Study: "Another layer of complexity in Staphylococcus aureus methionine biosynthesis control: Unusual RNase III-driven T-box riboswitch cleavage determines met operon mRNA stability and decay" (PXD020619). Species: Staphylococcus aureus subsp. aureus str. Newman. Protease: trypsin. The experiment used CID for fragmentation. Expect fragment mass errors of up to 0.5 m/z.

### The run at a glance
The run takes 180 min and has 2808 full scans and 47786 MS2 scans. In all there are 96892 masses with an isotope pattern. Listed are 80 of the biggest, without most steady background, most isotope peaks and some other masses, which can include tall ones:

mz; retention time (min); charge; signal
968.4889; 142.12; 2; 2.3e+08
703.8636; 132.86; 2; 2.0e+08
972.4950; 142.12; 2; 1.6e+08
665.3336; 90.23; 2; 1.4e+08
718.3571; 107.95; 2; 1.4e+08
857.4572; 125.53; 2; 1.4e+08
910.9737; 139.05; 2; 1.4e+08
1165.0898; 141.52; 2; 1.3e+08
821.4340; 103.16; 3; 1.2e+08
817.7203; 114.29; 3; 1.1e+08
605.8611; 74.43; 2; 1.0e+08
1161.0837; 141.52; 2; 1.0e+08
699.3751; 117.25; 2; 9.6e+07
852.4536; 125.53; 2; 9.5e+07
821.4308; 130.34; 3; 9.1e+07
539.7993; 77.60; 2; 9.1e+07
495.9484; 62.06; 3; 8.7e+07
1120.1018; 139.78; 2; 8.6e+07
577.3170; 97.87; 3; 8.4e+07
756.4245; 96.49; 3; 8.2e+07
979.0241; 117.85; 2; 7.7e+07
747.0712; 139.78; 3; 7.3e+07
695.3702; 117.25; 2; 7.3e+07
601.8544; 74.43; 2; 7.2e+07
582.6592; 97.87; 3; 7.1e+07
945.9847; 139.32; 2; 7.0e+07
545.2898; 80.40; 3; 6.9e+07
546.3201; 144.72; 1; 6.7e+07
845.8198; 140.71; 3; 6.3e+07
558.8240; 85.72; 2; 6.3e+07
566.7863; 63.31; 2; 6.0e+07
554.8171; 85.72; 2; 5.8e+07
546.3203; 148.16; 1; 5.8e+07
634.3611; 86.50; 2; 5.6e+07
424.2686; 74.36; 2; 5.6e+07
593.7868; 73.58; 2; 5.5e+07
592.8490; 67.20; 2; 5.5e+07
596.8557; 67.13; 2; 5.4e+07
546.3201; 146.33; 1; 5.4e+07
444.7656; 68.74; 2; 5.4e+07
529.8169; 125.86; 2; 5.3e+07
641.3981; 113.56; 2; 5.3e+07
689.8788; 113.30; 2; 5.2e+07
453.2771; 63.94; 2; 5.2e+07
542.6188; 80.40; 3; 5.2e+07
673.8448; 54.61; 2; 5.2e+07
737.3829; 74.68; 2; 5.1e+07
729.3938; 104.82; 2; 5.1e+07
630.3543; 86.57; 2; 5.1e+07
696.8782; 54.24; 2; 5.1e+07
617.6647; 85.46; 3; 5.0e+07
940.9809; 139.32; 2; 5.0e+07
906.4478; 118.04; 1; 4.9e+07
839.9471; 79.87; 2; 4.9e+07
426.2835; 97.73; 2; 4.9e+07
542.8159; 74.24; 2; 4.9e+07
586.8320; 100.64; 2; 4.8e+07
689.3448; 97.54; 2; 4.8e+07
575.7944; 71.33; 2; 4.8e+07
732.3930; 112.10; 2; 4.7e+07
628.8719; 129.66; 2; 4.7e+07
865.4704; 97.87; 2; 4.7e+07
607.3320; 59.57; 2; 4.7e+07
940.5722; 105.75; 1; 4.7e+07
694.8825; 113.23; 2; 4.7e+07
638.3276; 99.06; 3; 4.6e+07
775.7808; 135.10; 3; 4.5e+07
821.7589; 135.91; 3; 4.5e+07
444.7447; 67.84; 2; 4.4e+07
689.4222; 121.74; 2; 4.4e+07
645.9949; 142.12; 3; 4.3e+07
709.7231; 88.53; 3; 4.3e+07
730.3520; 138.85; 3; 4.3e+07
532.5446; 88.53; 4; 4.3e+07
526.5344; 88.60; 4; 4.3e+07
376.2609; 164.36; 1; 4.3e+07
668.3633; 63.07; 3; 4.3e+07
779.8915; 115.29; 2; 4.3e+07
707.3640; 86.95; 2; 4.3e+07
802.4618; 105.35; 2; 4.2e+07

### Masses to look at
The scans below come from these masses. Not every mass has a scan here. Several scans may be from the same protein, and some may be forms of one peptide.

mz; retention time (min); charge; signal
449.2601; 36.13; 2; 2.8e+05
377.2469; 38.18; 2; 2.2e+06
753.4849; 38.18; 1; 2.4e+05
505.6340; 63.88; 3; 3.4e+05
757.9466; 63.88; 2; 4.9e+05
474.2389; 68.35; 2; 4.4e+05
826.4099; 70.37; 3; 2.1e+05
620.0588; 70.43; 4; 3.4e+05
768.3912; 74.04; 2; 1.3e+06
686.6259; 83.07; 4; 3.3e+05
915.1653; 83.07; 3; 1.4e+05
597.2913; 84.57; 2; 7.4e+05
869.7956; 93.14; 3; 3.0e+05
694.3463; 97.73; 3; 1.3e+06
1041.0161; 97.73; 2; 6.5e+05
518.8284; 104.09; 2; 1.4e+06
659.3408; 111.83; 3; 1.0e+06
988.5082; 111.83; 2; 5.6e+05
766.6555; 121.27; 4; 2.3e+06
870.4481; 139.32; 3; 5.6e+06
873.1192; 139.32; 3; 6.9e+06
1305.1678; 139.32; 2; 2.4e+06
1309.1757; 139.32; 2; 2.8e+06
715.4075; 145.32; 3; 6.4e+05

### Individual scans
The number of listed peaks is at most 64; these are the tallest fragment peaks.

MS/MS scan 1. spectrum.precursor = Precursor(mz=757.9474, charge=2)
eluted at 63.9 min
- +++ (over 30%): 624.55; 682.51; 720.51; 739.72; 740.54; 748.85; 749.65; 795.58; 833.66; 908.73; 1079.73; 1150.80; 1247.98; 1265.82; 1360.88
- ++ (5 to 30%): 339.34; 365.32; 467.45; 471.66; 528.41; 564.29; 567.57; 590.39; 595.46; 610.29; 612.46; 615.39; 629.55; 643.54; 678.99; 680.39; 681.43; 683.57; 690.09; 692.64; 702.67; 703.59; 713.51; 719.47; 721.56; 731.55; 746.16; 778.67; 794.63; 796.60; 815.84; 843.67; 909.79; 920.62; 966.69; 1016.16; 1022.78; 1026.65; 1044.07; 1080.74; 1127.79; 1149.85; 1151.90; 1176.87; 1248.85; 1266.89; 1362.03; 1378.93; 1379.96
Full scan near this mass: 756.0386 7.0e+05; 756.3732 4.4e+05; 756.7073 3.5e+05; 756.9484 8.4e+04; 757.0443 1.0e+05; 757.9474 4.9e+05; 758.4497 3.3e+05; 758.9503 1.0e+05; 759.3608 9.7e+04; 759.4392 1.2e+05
Assignments: [(339.34, "y3"), (467.45, "y4"), (595.46, "y5"), (682.51, "y6"), (795.58, "y7"), (908.73, "y8"), (1022.78, "y9"), (1079.73, "y10"), (1150.80, "y11"), (1265.82, "y12"), (1378.93, "y13"), (690.09, "y13++"), (365.32, "b3"), (720.51, "b7"), (833.66, "b8"), (920.62, "b9"), (1176.87, "b11"), (1360.88, "b13"), (590.39, "b6-NH3"), (624.55, "b12++ or y12-H2O++"), (748.85, "precursor-H2O++"), (683.57, "y6 isotope"), (721.56, "b7 isotope"), (796.60, "y7 isotope"), (909.79, "y8 isotope"), (1080.74, "y10 isotope"), (1151.90, "y11 isotope"), (1266.89, "y12 isotope"), (1362.03, "b13 isotope"), (1379.96, "y13 isotope")]
Interpretation: K(+8)LDAGNIISQQAIK(+8)
Certainty: 99%

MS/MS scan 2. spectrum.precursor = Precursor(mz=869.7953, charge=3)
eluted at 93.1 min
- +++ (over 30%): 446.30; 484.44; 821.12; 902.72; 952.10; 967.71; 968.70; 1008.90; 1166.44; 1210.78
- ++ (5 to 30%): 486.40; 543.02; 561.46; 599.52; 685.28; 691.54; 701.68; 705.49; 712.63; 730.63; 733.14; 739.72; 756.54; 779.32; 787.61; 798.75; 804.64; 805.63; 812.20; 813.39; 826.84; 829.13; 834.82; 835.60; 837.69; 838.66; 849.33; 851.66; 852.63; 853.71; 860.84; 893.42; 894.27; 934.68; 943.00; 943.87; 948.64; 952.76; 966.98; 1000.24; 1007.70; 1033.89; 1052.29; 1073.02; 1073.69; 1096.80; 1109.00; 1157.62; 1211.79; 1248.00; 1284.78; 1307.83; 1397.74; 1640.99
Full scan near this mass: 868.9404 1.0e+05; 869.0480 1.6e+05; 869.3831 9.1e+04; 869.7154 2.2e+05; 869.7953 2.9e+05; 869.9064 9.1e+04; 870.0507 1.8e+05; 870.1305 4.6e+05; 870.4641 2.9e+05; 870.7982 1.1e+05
Assignments: [(486.40, "y4"), (599.52, "y5"), (712.63, "y6"), (967.71, "y9"), (484.44, "y9++"), (1096.80, "y10"), (1210.78, "y11"), (730.63, "y13++"), (787.61, "y14++"), (902.72, "y16++"), (952.10, "y17++"), (1008.90, "y18++"), (1073.02, "y19++"), (1109.00, "y20++"), (739.72, "y20+++"), (1166.44, "y21++"), (1248.00, "y22++"), (705.49, "b6"), (804.64, "b7"), (1284.78, "b11"), (1397.74, "b12"), (756.54, "b13++"), (1640.99, "b14"), (821.12, "b14++"), (948.64, "b17++"), (829.13, "y15-H2O++"), (812.20, "b14-H2O++"), (805.63, "b7 isotope"), (968.70, "y9 isotope"), (1211.79, "y11 isotope")]
Interpretation: IYDAELVETNK(+8)INEPGTIIETTK(+8)
Certainty: 99%

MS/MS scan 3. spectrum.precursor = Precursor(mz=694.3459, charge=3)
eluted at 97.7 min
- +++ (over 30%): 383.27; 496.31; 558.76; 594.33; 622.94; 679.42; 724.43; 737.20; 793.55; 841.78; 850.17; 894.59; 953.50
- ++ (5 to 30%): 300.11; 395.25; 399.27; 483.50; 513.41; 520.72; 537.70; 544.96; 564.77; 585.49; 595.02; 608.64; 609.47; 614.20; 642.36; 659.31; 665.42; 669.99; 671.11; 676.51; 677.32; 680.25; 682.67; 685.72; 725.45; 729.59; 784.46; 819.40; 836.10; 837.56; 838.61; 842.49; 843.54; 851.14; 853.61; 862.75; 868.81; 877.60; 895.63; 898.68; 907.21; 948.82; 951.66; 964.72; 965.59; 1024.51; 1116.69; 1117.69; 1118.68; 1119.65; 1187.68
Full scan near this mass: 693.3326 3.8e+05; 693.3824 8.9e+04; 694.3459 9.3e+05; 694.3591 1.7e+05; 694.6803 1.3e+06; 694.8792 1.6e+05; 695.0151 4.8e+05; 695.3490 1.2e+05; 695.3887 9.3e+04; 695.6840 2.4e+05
Assignments: [(383.27, "y3"), (609.47, "y5"), (724.43, "y6"), (837.56, "y7"), (894.59, "y8"), (965.59, "y9"), (483.50, "y9++"), (953.50, "b8"), (1116.69, "b9"), (558.76, "b9++"), (1187.68, "b10"), (594.33, "b10++"), (622.94, "b11++"), (737.20, "b13++"), (850.17, "b15++"), (907.21, "b16++"), (585.49, "b10-H2O++"), (496.31, "b4 or y4"), (784.46, "b14-H2O++ or y14-H2O++"), (793.55, "b14++ or y14++"), (838.61, "y7 isotope"), (895.63, "y8 isotope"), (1117.69, "b9 isotope")]
Interpretation: AEER(+10)NDDLYAGIDLINNK(+8)
Certainty: 99%

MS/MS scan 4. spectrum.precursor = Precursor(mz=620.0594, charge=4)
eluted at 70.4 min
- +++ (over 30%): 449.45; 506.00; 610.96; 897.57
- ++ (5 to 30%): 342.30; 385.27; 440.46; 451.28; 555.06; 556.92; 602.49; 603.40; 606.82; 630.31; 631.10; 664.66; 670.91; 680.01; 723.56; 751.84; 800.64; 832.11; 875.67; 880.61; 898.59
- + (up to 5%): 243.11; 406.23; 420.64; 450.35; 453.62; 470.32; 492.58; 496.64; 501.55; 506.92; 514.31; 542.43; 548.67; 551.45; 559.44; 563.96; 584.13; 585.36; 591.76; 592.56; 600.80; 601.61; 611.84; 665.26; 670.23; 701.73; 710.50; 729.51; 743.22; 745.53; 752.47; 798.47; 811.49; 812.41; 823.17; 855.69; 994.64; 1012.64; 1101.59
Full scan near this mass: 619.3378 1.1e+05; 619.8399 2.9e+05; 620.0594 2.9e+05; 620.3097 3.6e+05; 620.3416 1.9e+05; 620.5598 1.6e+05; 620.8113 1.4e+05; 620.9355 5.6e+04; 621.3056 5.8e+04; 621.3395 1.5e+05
Assignments: [(630.31, "y11++"), (680.01, "y12++"), (723.56, "y13++"), (751.84, "y14++"), (832.11, "y15++"), (555.06, "y15+++"), (875.67, "y16++"), (670.91, "y18+++ or y12-H2O++")]
Interpretation: QPLEYPSC(cam)GSVFQR(+10)PPGHFAGK(+8)
Certainty: 90%

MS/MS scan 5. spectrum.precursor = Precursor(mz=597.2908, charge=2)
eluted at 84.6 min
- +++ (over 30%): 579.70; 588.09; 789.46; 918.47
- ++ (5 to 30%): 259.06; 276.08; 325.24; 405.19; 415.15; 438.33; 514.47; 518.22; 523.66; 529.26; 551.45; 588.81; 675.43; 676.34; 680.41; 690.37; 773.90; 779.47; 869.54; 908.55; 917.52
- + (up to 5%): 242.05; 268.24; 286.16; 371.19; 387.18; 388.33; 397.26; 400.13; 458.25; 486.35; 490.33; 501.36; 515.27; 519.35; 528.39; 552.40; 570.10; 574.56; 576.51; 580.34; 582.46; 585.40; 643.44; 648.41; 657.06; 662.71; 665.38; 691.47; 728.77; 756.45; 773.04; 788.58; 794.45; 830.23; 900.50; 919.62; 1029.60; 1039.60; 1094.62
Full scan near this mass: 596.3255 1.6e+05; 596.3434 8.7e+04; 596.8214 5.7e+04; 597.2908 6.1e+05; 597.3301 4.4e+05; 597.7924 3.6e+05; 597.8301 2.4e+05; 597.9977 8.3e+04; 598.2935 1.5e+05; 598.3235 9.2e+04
Assignments: [(286.16, "y2"), (400.13, "y3"), (529.26, "y4"), (676.34, "y5"), (789.46, "y6"), (918.47, "y7"), (276.08, "b2"), (405.19, "b3"), (518.22, "b4"), (665.38, "b5"), (794.45, "b6"), (908.55, "b7"), (1039.60, "b8"), (268.24, "y2-H2O"), (900.50, "y7-H2O"), (259.06, "b2-NH3"), (387.18, "b3-H2O"), (490.33, "a4"), (588.09, "precursor-H2O++"), (519.35, "b4 isotope"), (919.62, "y7 isotope")]
Interpretation: FQELFENMK(+8)
Certainty: 99%

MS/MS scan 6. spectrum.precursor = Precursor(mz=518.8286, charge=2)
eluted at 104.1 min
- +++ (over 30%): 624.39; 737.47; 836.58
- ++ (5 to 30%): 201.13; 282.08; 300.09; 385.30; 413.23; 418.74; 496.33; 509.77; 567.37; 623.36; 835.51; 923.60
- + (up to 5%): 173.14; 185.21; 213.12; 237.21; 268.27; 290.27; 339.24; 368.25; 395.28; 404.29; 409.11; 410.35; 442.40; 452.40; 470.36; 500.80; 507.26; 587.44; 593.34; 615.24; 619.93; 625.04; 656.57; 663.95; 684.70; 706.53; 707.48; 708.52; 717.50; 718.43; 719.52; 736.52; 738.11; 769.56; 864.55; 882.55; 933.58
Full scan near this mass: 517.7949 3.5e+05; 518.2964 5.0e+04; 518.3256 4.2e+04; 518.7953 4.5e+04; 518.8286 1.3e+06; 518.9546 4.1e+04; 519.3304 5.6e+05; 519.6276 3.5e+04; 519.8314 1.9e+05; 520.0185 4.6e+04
Assignments: [(268.27, "y2"), (496.33, "y4"), (567.37, "y5"), (624.39, "y6"), (737.47, "y7"), (836.58, "y8"), (418.74, "y8++"), (923.60, "y9"), (201.13, "b2"), (300.09, "b3"), (413.23, "b4"), (470.36, "b5"), (882.55, "b9"), (282.08, "b3-H2O"), (395.28, "b4-H2O"), (452.40, "b5-H2O"), (864.55, "b9-H2O"), (173.14, "a2"), (385.30, "a4"), (509.77, "precursor-H2O++")]
Interpretation: LSVLGADLLK(+8)
Certainty: 99%

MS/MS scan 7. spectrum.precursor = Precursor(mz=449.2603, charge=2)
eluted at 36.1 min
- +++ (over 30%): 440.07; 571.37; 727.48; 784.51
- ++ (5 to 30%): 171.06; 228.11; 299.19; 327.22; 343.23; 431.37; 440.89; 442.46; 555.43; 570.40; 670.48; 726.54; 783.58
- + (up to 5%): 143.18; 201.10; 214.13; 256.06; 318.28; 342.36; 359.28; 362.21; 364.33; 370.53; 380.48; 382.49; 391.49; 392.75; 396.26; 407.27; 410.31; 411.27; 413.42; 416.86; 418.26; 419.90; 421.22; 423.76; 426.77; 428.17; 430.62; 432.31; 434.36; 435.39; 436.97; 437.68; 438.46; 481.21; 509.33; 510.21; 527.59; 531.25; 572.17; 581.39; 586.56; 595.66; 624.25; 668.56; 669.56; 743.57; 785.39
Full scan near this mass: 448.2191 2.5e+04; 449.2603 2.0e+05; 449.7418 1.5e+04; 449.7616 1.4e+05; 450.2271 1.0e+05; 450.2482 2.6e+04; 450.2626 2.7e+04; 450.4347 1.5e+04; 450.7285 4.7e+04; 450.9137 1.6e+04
Assignments: [(343.23, "y3"), (442.46, "y4"), (571.37, "y5"), (670.48, "y6"), (727.48, "y7"), (364.33, "y7++"), (784.51, "y8"), (392.75, "y8++"), (171.06, "b2"), (228.11, "b3"), (327.22, "b4"), (555.43, "b6"), (299.19, "a4"), (440.07, "precursor-H2O++"), (572.17, "y5 isotope"), (785.39, "y8 isotope")]
Interpretation: IGGVEVSTK(+8)
Certainty: 99%

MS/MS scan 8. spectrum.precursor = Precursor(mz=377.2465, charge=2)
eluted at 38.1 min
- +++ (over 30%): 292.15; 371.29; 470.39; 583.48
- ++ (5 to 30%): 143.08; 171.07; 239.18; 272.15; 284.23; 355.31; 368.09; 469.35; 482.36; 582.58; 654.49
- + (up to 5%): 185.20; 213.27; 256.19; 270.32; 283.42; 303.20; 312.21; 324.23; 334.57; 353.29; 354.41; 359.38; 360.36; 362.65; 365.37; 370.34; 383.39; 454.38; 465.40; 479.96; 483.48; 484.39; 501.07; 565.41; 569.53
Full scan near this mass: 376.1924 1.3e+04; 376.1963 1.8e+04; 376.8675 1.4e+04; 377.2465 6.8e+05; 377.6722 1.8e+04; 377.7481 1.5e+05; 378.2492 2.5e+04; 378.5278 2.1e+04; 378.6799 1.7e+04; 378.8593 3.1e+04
Assignments: [(185.20, "y1"), (272.15, "y2"), (371.29, "y3"), (470.39, "y4"), (583.48, "y5"), (292.15, "y5++"), (654.49, "y6"), (171.07, "b2"), (284.23, "b3"), (383.39, "b4"), (482.36, "b5"), (283.42, "y5-H2O++"), (143.08, "a2"), (355.31, "a4"), (368.09, "precursor-H2O++"), (483.48, "b5 isotope")]
Interpretation: VAIVVSR(+10)
Certainty: 99%

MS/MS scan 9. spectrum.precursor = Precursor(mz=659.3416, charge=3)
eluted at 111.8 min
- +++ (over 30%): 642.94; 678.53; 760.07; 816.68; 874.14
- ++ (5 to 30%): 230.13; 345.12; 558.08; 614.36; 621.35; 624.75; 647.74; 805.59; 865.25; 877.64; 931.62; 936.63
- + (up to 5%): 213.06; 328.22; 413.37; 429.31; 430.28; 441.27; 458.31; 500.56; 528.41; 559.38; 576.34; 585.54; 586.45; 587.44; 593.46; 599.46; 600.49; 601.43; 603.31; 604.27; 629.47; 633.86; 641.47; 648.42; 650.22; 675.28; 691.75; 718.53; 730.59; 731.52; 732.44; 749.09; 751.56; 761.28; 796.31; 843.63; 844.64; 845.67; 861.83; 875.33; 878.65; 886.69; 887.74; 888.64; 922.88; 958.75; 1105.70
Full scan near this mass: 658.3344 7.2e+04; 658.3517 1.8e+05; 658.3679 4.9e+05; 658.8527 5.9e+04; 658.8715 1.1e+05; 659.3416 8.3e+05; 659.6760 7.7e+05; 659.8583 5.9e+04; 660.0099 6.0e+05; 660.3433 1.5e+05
Assignments: [(886.69, "y7"), (500.56, "y8++"), (558.08, "y9++"), (614.36, "y10++"), (642.94, "y11++"), (678.53, "y12++"), (760.07, "y13++"), (816.68, "y14++"), (874.14, "y15++"), (931.62, "y16++"), (230.13, "b2"), (345.12, "b3"), (458.31, "b4"), (621.35, "b5"), (641.47, "y5-H2O"), (604.27, "b5-NH3"), (675.28, "b6-NH3")]
Interpretation: NDDLYAGIDLINNKLER
Certainty: 99%

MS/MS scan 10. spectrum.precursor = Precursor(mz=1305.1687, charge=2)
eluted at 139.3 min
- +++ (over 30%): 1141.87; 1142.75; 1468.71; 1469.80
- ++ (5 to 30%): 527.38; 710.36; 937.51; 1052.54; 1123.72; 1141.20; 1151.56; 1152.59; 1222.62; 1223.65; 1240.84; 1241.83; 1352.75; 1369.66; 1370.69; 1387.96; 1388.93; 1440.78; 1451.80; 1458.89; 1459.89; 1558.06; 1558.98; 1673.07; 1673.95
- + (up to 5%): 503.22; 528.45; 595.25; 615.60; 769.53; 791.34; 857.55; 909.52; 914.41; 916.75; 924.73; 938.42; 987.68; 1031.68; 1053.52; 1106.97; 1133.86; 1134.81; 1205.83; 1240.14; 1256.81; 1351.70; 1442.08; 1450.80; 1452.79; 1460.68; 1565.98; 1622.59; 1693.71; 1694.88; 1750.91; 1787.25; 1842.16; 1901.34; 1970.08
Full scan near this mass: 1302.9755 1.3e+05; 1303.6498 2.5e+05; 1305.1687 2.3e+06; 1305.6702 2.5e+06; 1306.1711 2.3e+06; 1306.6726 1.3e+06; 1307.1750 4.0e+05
Assignments: [(527.38, "y5"), (769.53, "y7"), (916.75, "y8"), (987.68, "y9"), (1141.87, "y11"), (1240.84, "y12"), (1387.96, "y13"), (1458.89, "y14"), (1558.06, "y15"), (1673.07, "y16"), (595.25, "b5"), (710.36, "b6"), (937.51, "b8"), (1052.54, "b9"), (1151.56, "b10"), (1222.62, "b11"), (1369.66, "b12"), (1468.71, "b13"), (1693.71, "b16"), (1970.08, "b18"), (1351.70, "b12-H2O"), (1352.75, "b12-NH3"), (1450.80, "b13-H2O"), (1451.80, "b13-NH3"), (909.52, "a8"), (528.45, "y5 isotope"), (938.42, "b8 isotope"), (1053.52, "b9 isotope"), (1142.75, "y11 isotope"), (1152.59, "b10 isotope"), (1223.65, "b11 isotope"), (1241.83, "y12 isotope"), (1370.69, "b12 isotope"), (1388.93, "y13 isotope"), (1452.79, "b13-NH3 isotope"), (1459.89, "y14 isotope"), (1469.80, "b13 isotope"), (1558.98, "y15 isotope"), (1673.95, "y16 isotope"), (1694.88, "b16 isotope")]
Interpretation: HDVNEDNIDVAFVPGAFEIPLVAK
Certainty: 99%

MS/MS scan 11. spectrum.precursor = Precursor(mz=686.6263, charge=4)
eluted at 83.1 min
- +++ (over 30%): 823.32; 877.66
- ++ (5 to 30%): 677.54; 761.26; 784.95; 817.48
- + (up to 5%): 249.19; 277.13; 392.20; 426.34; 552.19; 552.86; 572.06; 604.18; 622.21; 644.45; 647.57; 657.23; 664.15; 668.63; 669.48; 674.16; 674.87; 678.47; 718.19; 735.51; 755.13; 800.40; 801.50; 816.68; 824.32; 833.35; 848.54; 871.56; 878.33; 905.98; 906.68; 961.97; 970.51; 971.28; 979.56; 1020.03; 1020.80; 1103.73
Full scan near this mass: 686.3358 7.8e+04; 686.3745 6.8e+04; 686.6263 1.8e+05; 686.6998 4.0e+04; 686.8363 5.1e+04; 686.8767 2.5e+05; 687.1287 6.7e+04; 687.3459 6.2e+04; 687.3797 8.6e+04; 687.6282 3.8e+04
Compared with scan 2, the neutral mass is about 136.11 Da heavier. Shifted by that mass, divided by the ion's charge: scan 2's y9++ to 552.19 (y10++ here), y16++ to 970.51 (y17++ here), y20+++ to 784.95 (y21+++ here).
Assignments: [(552.19, "y10++"), (674.16, "y12++"), (905.98, "y16++"), (970.51, "y17++"), (761.26, "y20+++"), (784.95, "y21+++"), (823.32, "y22+++"), (877.66, "y23+++"), (249.19, "a2")]
Interpretation: IYDAELVETNK(+8)INEPGTIIETTK(+8)K(+8)
Certainty: 99%

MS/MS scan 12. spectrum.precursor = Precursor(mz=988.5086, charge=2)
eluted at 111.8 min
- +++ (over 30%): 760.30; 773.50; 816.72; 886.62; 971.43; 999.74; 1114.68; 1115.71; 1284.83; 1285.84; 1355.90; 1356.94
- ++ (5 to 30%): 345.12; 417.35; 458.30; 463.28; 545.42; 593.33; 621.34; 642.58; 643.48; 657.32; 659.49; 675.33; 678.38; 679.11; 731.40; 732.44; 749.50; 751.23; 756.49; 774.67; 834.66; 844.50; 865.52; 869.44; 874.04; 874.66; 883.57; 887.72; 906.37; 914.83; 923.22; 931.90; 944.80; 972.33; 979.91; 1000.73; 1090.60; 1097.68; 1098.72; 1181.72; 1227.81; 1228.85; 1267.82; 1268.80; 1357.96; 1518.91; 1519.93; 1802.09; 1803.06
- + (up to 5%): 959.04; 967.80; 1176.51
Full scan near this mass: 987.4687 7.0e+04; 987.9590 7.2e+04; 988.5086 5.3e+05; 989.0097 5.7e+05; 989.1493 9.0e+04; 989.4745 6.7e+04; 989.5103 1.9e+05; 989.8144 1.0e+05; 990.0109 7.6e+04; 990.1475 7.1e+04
The same neutral mass as scan 9, in a different charge state and at about the same time. Shared peaks include scan 9's b4, b5, y7, y12++, y13++, y14++, y15++ and y16++.
Assignments: [(417.35, "y3"), (545.42, "y4"), (659.49, "y5"), (773.50, "y6"), (886.62, "y7"), (999.74, "y8"), (1114.68, "y9"), (1227.81, "y10"), (1284.83, "y11"), (1355.90, "y12"), (678.38, "y12++"), (1518.91, "y13"), (760.30, "y13++"), (816.72, "y14++"), (874.04, "y15++"), (931.90, "y16++"), (345.12, "b3"), (458.30, "b4"), (621.34, "b5"), (749.50, "b7"), (1090.60, "b10"), (1802.09, "b16"), (642.58, "y5-NH3"), (756.49, "y6-NH3"), (1097.68, "y9-NH3"), (1267.82, "y11-NH3"), (751.23, "y13-H2O++"), (675.33, "b6-NH3"), (731.40, "b7-H2O"), (732.44, "b7-NH3"), (844.50, "b8-H2O"), (593.33, "a5"), (979.91, "precursor-H2O++"), (774.67, "y6 isotope"), (887.72, "y7 isotope"), (1000.73, "y8 isotope"), (1098.72, "y9-NH3 isotope"), (1115.71, "y9 isotope"), (1228.85, "y10 isotope"), (1268.80, "y11-NH3 isotope"), (1285.84, "y11 isotope"), (1356.94, "y12 isotope"), (1519.93, "y13 isotope"), (1803.06, "b16 isotope")]
Interpretation: NDDLYAGIDLINNKLER
Certainty: 99%

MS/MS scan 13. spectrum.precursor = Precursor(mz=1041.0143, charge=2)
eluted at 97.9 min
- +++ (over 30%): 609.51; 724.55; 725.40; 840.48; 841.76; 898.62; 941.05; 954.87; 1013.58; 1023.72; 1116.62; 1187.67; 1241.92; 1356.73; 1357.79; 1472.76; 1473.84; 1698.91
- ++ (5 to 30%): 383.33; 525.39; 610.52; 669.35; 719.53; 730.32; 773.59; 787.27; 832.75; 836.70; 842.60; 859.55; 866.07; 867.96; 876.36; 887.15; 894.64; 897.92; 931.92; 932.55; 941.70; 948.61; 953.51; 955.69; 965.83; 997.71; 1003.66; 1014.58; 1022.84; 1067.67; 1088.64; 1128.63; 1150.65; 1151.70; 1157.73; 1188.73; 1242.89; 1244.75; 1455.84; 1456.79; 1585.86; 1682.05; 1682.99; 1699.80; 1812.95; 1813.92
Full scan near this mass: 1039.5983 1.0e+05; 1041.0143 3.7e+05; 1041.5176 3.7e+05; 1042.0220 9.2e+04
The same neutral mass as scan 3, at another charge and at about the same time. The peaks in common include that scan's b8, b9, b10, y3, y5, y6 and y8.
Assignments: [(383.33, "y3"), (609.51, "y5"), (724.55, "y6"), (894.64, "y8"), (1128.63, "y10"), (1241.92, "y11"), (1356.73, "y12"), (941.05, "y16++"), (725.40, "b6"), (840.48, "b7"), (953.51, "b8"), (1116.62, "b9"), (1187.67, "b10"), (1244.75, "b11"), (1357.79, "b12"), (1472.76, "b13"), (1698.91, "b15"), (1812.95, "b16"), (948.61, "y9-NH3"), (1455.84, "b13-NH3"), (1088.64, "a9"), (1585.86, "b14 or y14"), (1188.73, "b10 isotope"), (1242.89, "y11 isotope"), (1456.79, "b13-NH3 isotope"), (1473.84, "b13 isotope"), (1699.80, "b15 isotope"), (1813.92, "b16 isotope")]
Interpretation: AEER(+10)NDDLYAGIDLINNK(+8)
Certainty: 99%

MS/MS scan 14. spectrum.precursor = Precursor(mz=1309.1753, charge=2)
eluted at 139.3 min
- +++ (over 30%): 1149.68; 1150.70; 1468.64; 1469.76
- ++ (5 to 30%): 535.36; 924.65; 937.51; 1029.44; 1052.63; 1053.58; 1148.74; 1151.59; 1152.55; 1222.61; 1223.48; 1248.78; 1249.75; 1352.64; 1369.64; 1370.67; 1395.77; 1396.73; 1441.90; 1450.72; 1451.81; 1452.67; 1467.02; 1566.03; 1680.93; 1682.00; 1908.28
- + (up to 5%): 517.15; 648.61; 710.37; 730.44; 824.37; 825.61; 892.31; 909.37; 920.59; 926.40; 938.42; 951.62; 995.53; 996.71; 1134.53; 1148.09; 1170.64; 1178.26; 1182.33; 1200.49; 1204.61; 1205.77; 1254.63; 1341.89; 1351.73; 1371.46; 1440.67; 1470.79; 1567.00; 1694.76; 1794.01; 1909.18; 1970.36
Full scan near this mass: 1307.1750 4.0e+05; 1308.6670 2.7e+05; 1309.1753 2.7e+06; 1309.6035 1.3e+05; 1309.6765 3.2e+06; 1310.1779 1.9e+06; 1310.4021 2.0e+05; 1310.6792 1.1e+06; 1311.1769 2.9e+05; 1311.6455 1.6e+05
Relative to scan 10, the neutral mass is about 8.01 Da heavier. Shared peaks include that scan's b6, b8, b11, b12 and b13. Shifted by that mass: that scan's y5 to 535.36, y8 to 924.65, y9 to 995.53, y11 to 1149.68, y12 to 1248.78.
Assignments: [(535.36, "y5"), (648.61, "y6"), (924.65, "y8"), (995.53, "y9"), (1149.68, "y11"), (1248.78, "y12"), (1395.77, "y13"), (1467.02, "y14"), (1566.03, "y15"), (1680.93, "y16"), (1794.01, "y17"), (1908.28, "y18"), (710.37, "b6"), (824.37, "b7"), (937.51, "b8"), (1222.61, "b11"), (1369.64, "b12"), (1468.64, "b13"), (920.59, "b8-NH3"), (1134.53, "b10-NH3"), (1204.61, "b11-H2O"), (1351.73, "b12-H2O"), (1352.64, "b12-NH3"), (1450.72, "b13-H2O"), (1451.81, "b13-NH3"), (909.37, "a8"), (1440.67, "a13"), (1052.63, "y10 or b9"), (938.42, "b8 isotope"), (1150.70, "y11 isotope"), (1205.77, "b11-H2O isotope"), (1223.48, "b11 isotope"), (1249.75, "y12 isotope"), (1370.67, "b12 isotope"), (1396.73, "y13 isotope"), (1452.67, "b13-NH3 isotope"), (1469.76, "b13 isotope"), (1567.00, "y15 isotope"), (1682.00, "y16 isotope"), (1909.18, "y18 isotope")]
Interpretation: HDVNEDNIDVAFVPGAFEIPLVAK(+8)
Certainty: 99%

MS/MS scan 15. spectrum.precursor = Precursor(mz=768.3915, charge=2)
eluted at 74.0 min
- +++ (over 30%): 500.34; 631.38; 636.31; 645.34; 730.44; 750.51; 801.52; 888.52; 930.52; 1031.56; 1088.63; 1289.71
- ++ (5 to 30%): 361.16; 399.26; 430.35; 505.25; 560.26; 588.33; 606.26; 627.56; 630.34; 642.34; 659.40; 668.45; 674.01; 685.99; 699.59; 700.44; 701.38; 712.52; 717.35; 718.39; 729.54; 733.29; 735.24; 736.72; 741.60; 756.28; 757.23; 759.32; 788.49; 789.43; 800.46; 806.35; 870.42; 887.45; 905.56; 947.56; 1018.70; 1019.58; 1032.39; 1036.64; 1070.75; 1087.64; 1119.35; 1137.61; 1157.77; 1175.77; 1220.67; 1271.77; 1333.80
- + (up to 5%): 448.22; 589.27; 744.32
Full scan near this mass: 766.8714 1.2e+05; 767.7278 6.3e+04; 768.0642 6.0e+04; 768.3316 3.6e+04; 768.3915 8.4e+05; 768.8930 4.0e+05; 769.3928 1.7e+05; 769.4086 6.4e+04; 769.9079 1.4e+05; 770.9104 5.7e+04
Assignments: [(399.26, "y3"), (500.34, "y4"), (631.38, "y5"), (730.44, "y6"), (801.52, "y7"), (930.52, "y8"), (1031.56, "y9"), (1088.63, "y10"), (1175.77, "y11"), (1289.71, "y12"), (645.34, "y12++"), (361.16, "b3"), (448.22, "b4"), (505.25, "b5"), (606.26, "b6"), (735.24, "b7"), (806.35, "b8"), (905.56, "b9"), (1036.64, "b10"), (1137.61, "b11"), (712.52, "y6-H2O"), (430.35, "b4-H2O"), (588.33, "b6-H2O"), (717.35, "b7-H2O"), (789.43, "b8-NH3"), (887.45, "b9-H2O"), (1019.58, "b10-NH3"), (1220.67, "b12-H2O"), (1333.80, "b13-H2O"), (759.32, "precursor-H2O++"), (1032.39, "y9 isotope")]
Interpretation: FVNSGTEAVMTTIR(+10)
Certainty: 99%

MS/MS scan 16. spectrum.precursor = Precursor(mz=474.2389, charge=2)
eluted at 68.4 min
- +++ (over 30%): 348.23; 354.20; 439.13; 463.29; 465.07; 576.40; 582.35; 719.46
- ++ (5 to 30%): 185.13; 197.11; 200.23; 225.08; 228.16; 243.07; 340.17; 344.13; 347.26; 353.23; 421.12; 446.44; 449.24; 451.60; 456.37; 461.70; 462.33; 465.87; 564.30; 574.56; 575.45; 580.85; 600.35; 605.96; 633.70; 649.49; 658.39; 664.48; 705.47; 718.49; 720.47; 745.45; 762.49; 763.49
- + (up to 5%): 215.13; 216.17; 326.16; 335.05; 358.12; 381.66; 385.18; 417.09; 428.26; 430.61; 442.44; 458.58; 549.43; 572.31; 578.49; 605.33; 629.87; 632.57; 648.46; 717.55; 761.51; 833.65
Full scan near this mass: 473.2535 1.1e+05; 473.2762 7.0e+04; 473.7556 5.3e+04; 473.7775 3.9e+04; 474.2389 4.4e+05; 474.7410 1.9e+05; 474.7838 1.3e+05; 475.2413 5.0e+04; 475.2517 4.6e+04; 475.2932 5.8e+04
Assignments: [(185.13, "y1"), (348.23, "y2"), (463.29, "y3"), (576.40, "y4"), (705.47, "y5"), (353.23, "y5++"), (243.07, "b2"), (600.35, "b5"), (225.08, "b2-H2O"), (354.20, "b3-H2O"), (582.35, "b5-H2O"), (745.45, "b6-H2O"), (215.13, "a2"), (572.31, "a5"), (465.07, "precursor-H2O++")]
Interpretation: ELELDYR(+10)
Certainty: 99%

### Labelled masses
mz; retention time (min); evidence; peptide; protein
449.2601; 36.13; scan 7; IGGVEVSTK(+8); murB
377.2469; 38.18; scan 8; VAIVVSR(+10); ribH
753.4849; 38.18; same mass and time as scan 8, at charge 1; VAIVVSR(+10); ribH
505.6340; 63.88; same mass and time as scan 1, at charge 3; K(+8)LDAGNIISQQAIK(+8); fmt
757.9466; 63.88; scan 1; K(+8)LDAGNIISQQAIK(+8); fmt
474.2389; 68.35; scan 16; ELELDYR(+10); murB
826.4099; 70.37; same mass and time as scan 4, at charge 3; QPLEYPSC(cam)GSVFQR(+10)PPGHFAGK(+8); murB
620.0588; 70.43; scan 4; QPLEYPSC(cam)GSVFQR(+10)PPGHFAGK(+8); murB
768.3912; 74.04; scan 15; FVNSGTEAVMTTIR(+10); hemL2
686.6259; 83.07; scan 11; IYDAELVETNK(+8)INEPGTIIETTK(+8)K(+8); fmt
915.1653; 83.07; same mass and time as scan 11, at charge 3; IYDAELVETNK(+8)INEPGTIIETTK(+8)K(+8); fmt
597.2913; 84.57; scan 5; FQELFENMK(+8); Uncharacterized protein (A0A0H3KJ09)
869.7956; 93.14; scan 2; IYDAELVETNK(+8)INEPGTIIETTK(+8); fmt
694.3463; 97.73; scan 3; AEER(+10)NDDLYAGIDLINNK(+8); hpf
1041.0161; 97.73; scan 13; AEER(+10)NDDLYAGIDLINNK(+8); hpf
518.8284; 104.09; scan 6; LSVLGADLLK(+8); fmt
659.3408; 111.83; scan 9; NDDLYAGIDLINNKLER; hpf
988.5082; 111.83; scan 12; NDDLYAGIDLINNKLER; hpf
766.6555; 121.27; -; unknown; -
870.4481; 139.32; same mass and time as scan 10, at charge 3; HDVNEDNIDVAFVPGAFEIPLVAK; ribH
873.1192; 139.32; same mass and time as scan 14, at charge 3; HDVNEDNIDVAFVPGAFEIPLVAK(+8); ribH
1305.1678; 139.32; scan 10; HDVNEDNIDVAFVPGAFEIPLVAK; ribH
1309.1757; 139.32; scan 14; HDVNEDNIDVAFVPGAFEIPLVAK(+8); ribH
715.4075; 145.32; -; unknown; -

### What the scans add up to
- Scans 1, 2, 6 and 11: 4 peptides of Methionyl-tRNA formyltransferase (fmt, A6QGB6). These scans cover residues 141-154, 168-177 and 244-267 of its 311 residues.
- Scans 3, 9, 12 and 13: 2 peptides of Ribosome hibernation promotion factor (hpf, Q99VM3). These scans cover residues 67-87 of its 190 residues.
- Scans 4, 7 and 16: 3 peptides of UDP-N-acetylenolpyruvoylglucosamine reductase (murB, A6QF47). These scans cover residues 170-176, 217-238 and 250-258 of its 307 residues.
- Scans 8, 10 and 14: 2 peptides of 6,7-dimethyl-8-ribityllumazine synthase (ribH, A6QHU9). These scans cover residues 14-20 and 40-63 of its 154 residues.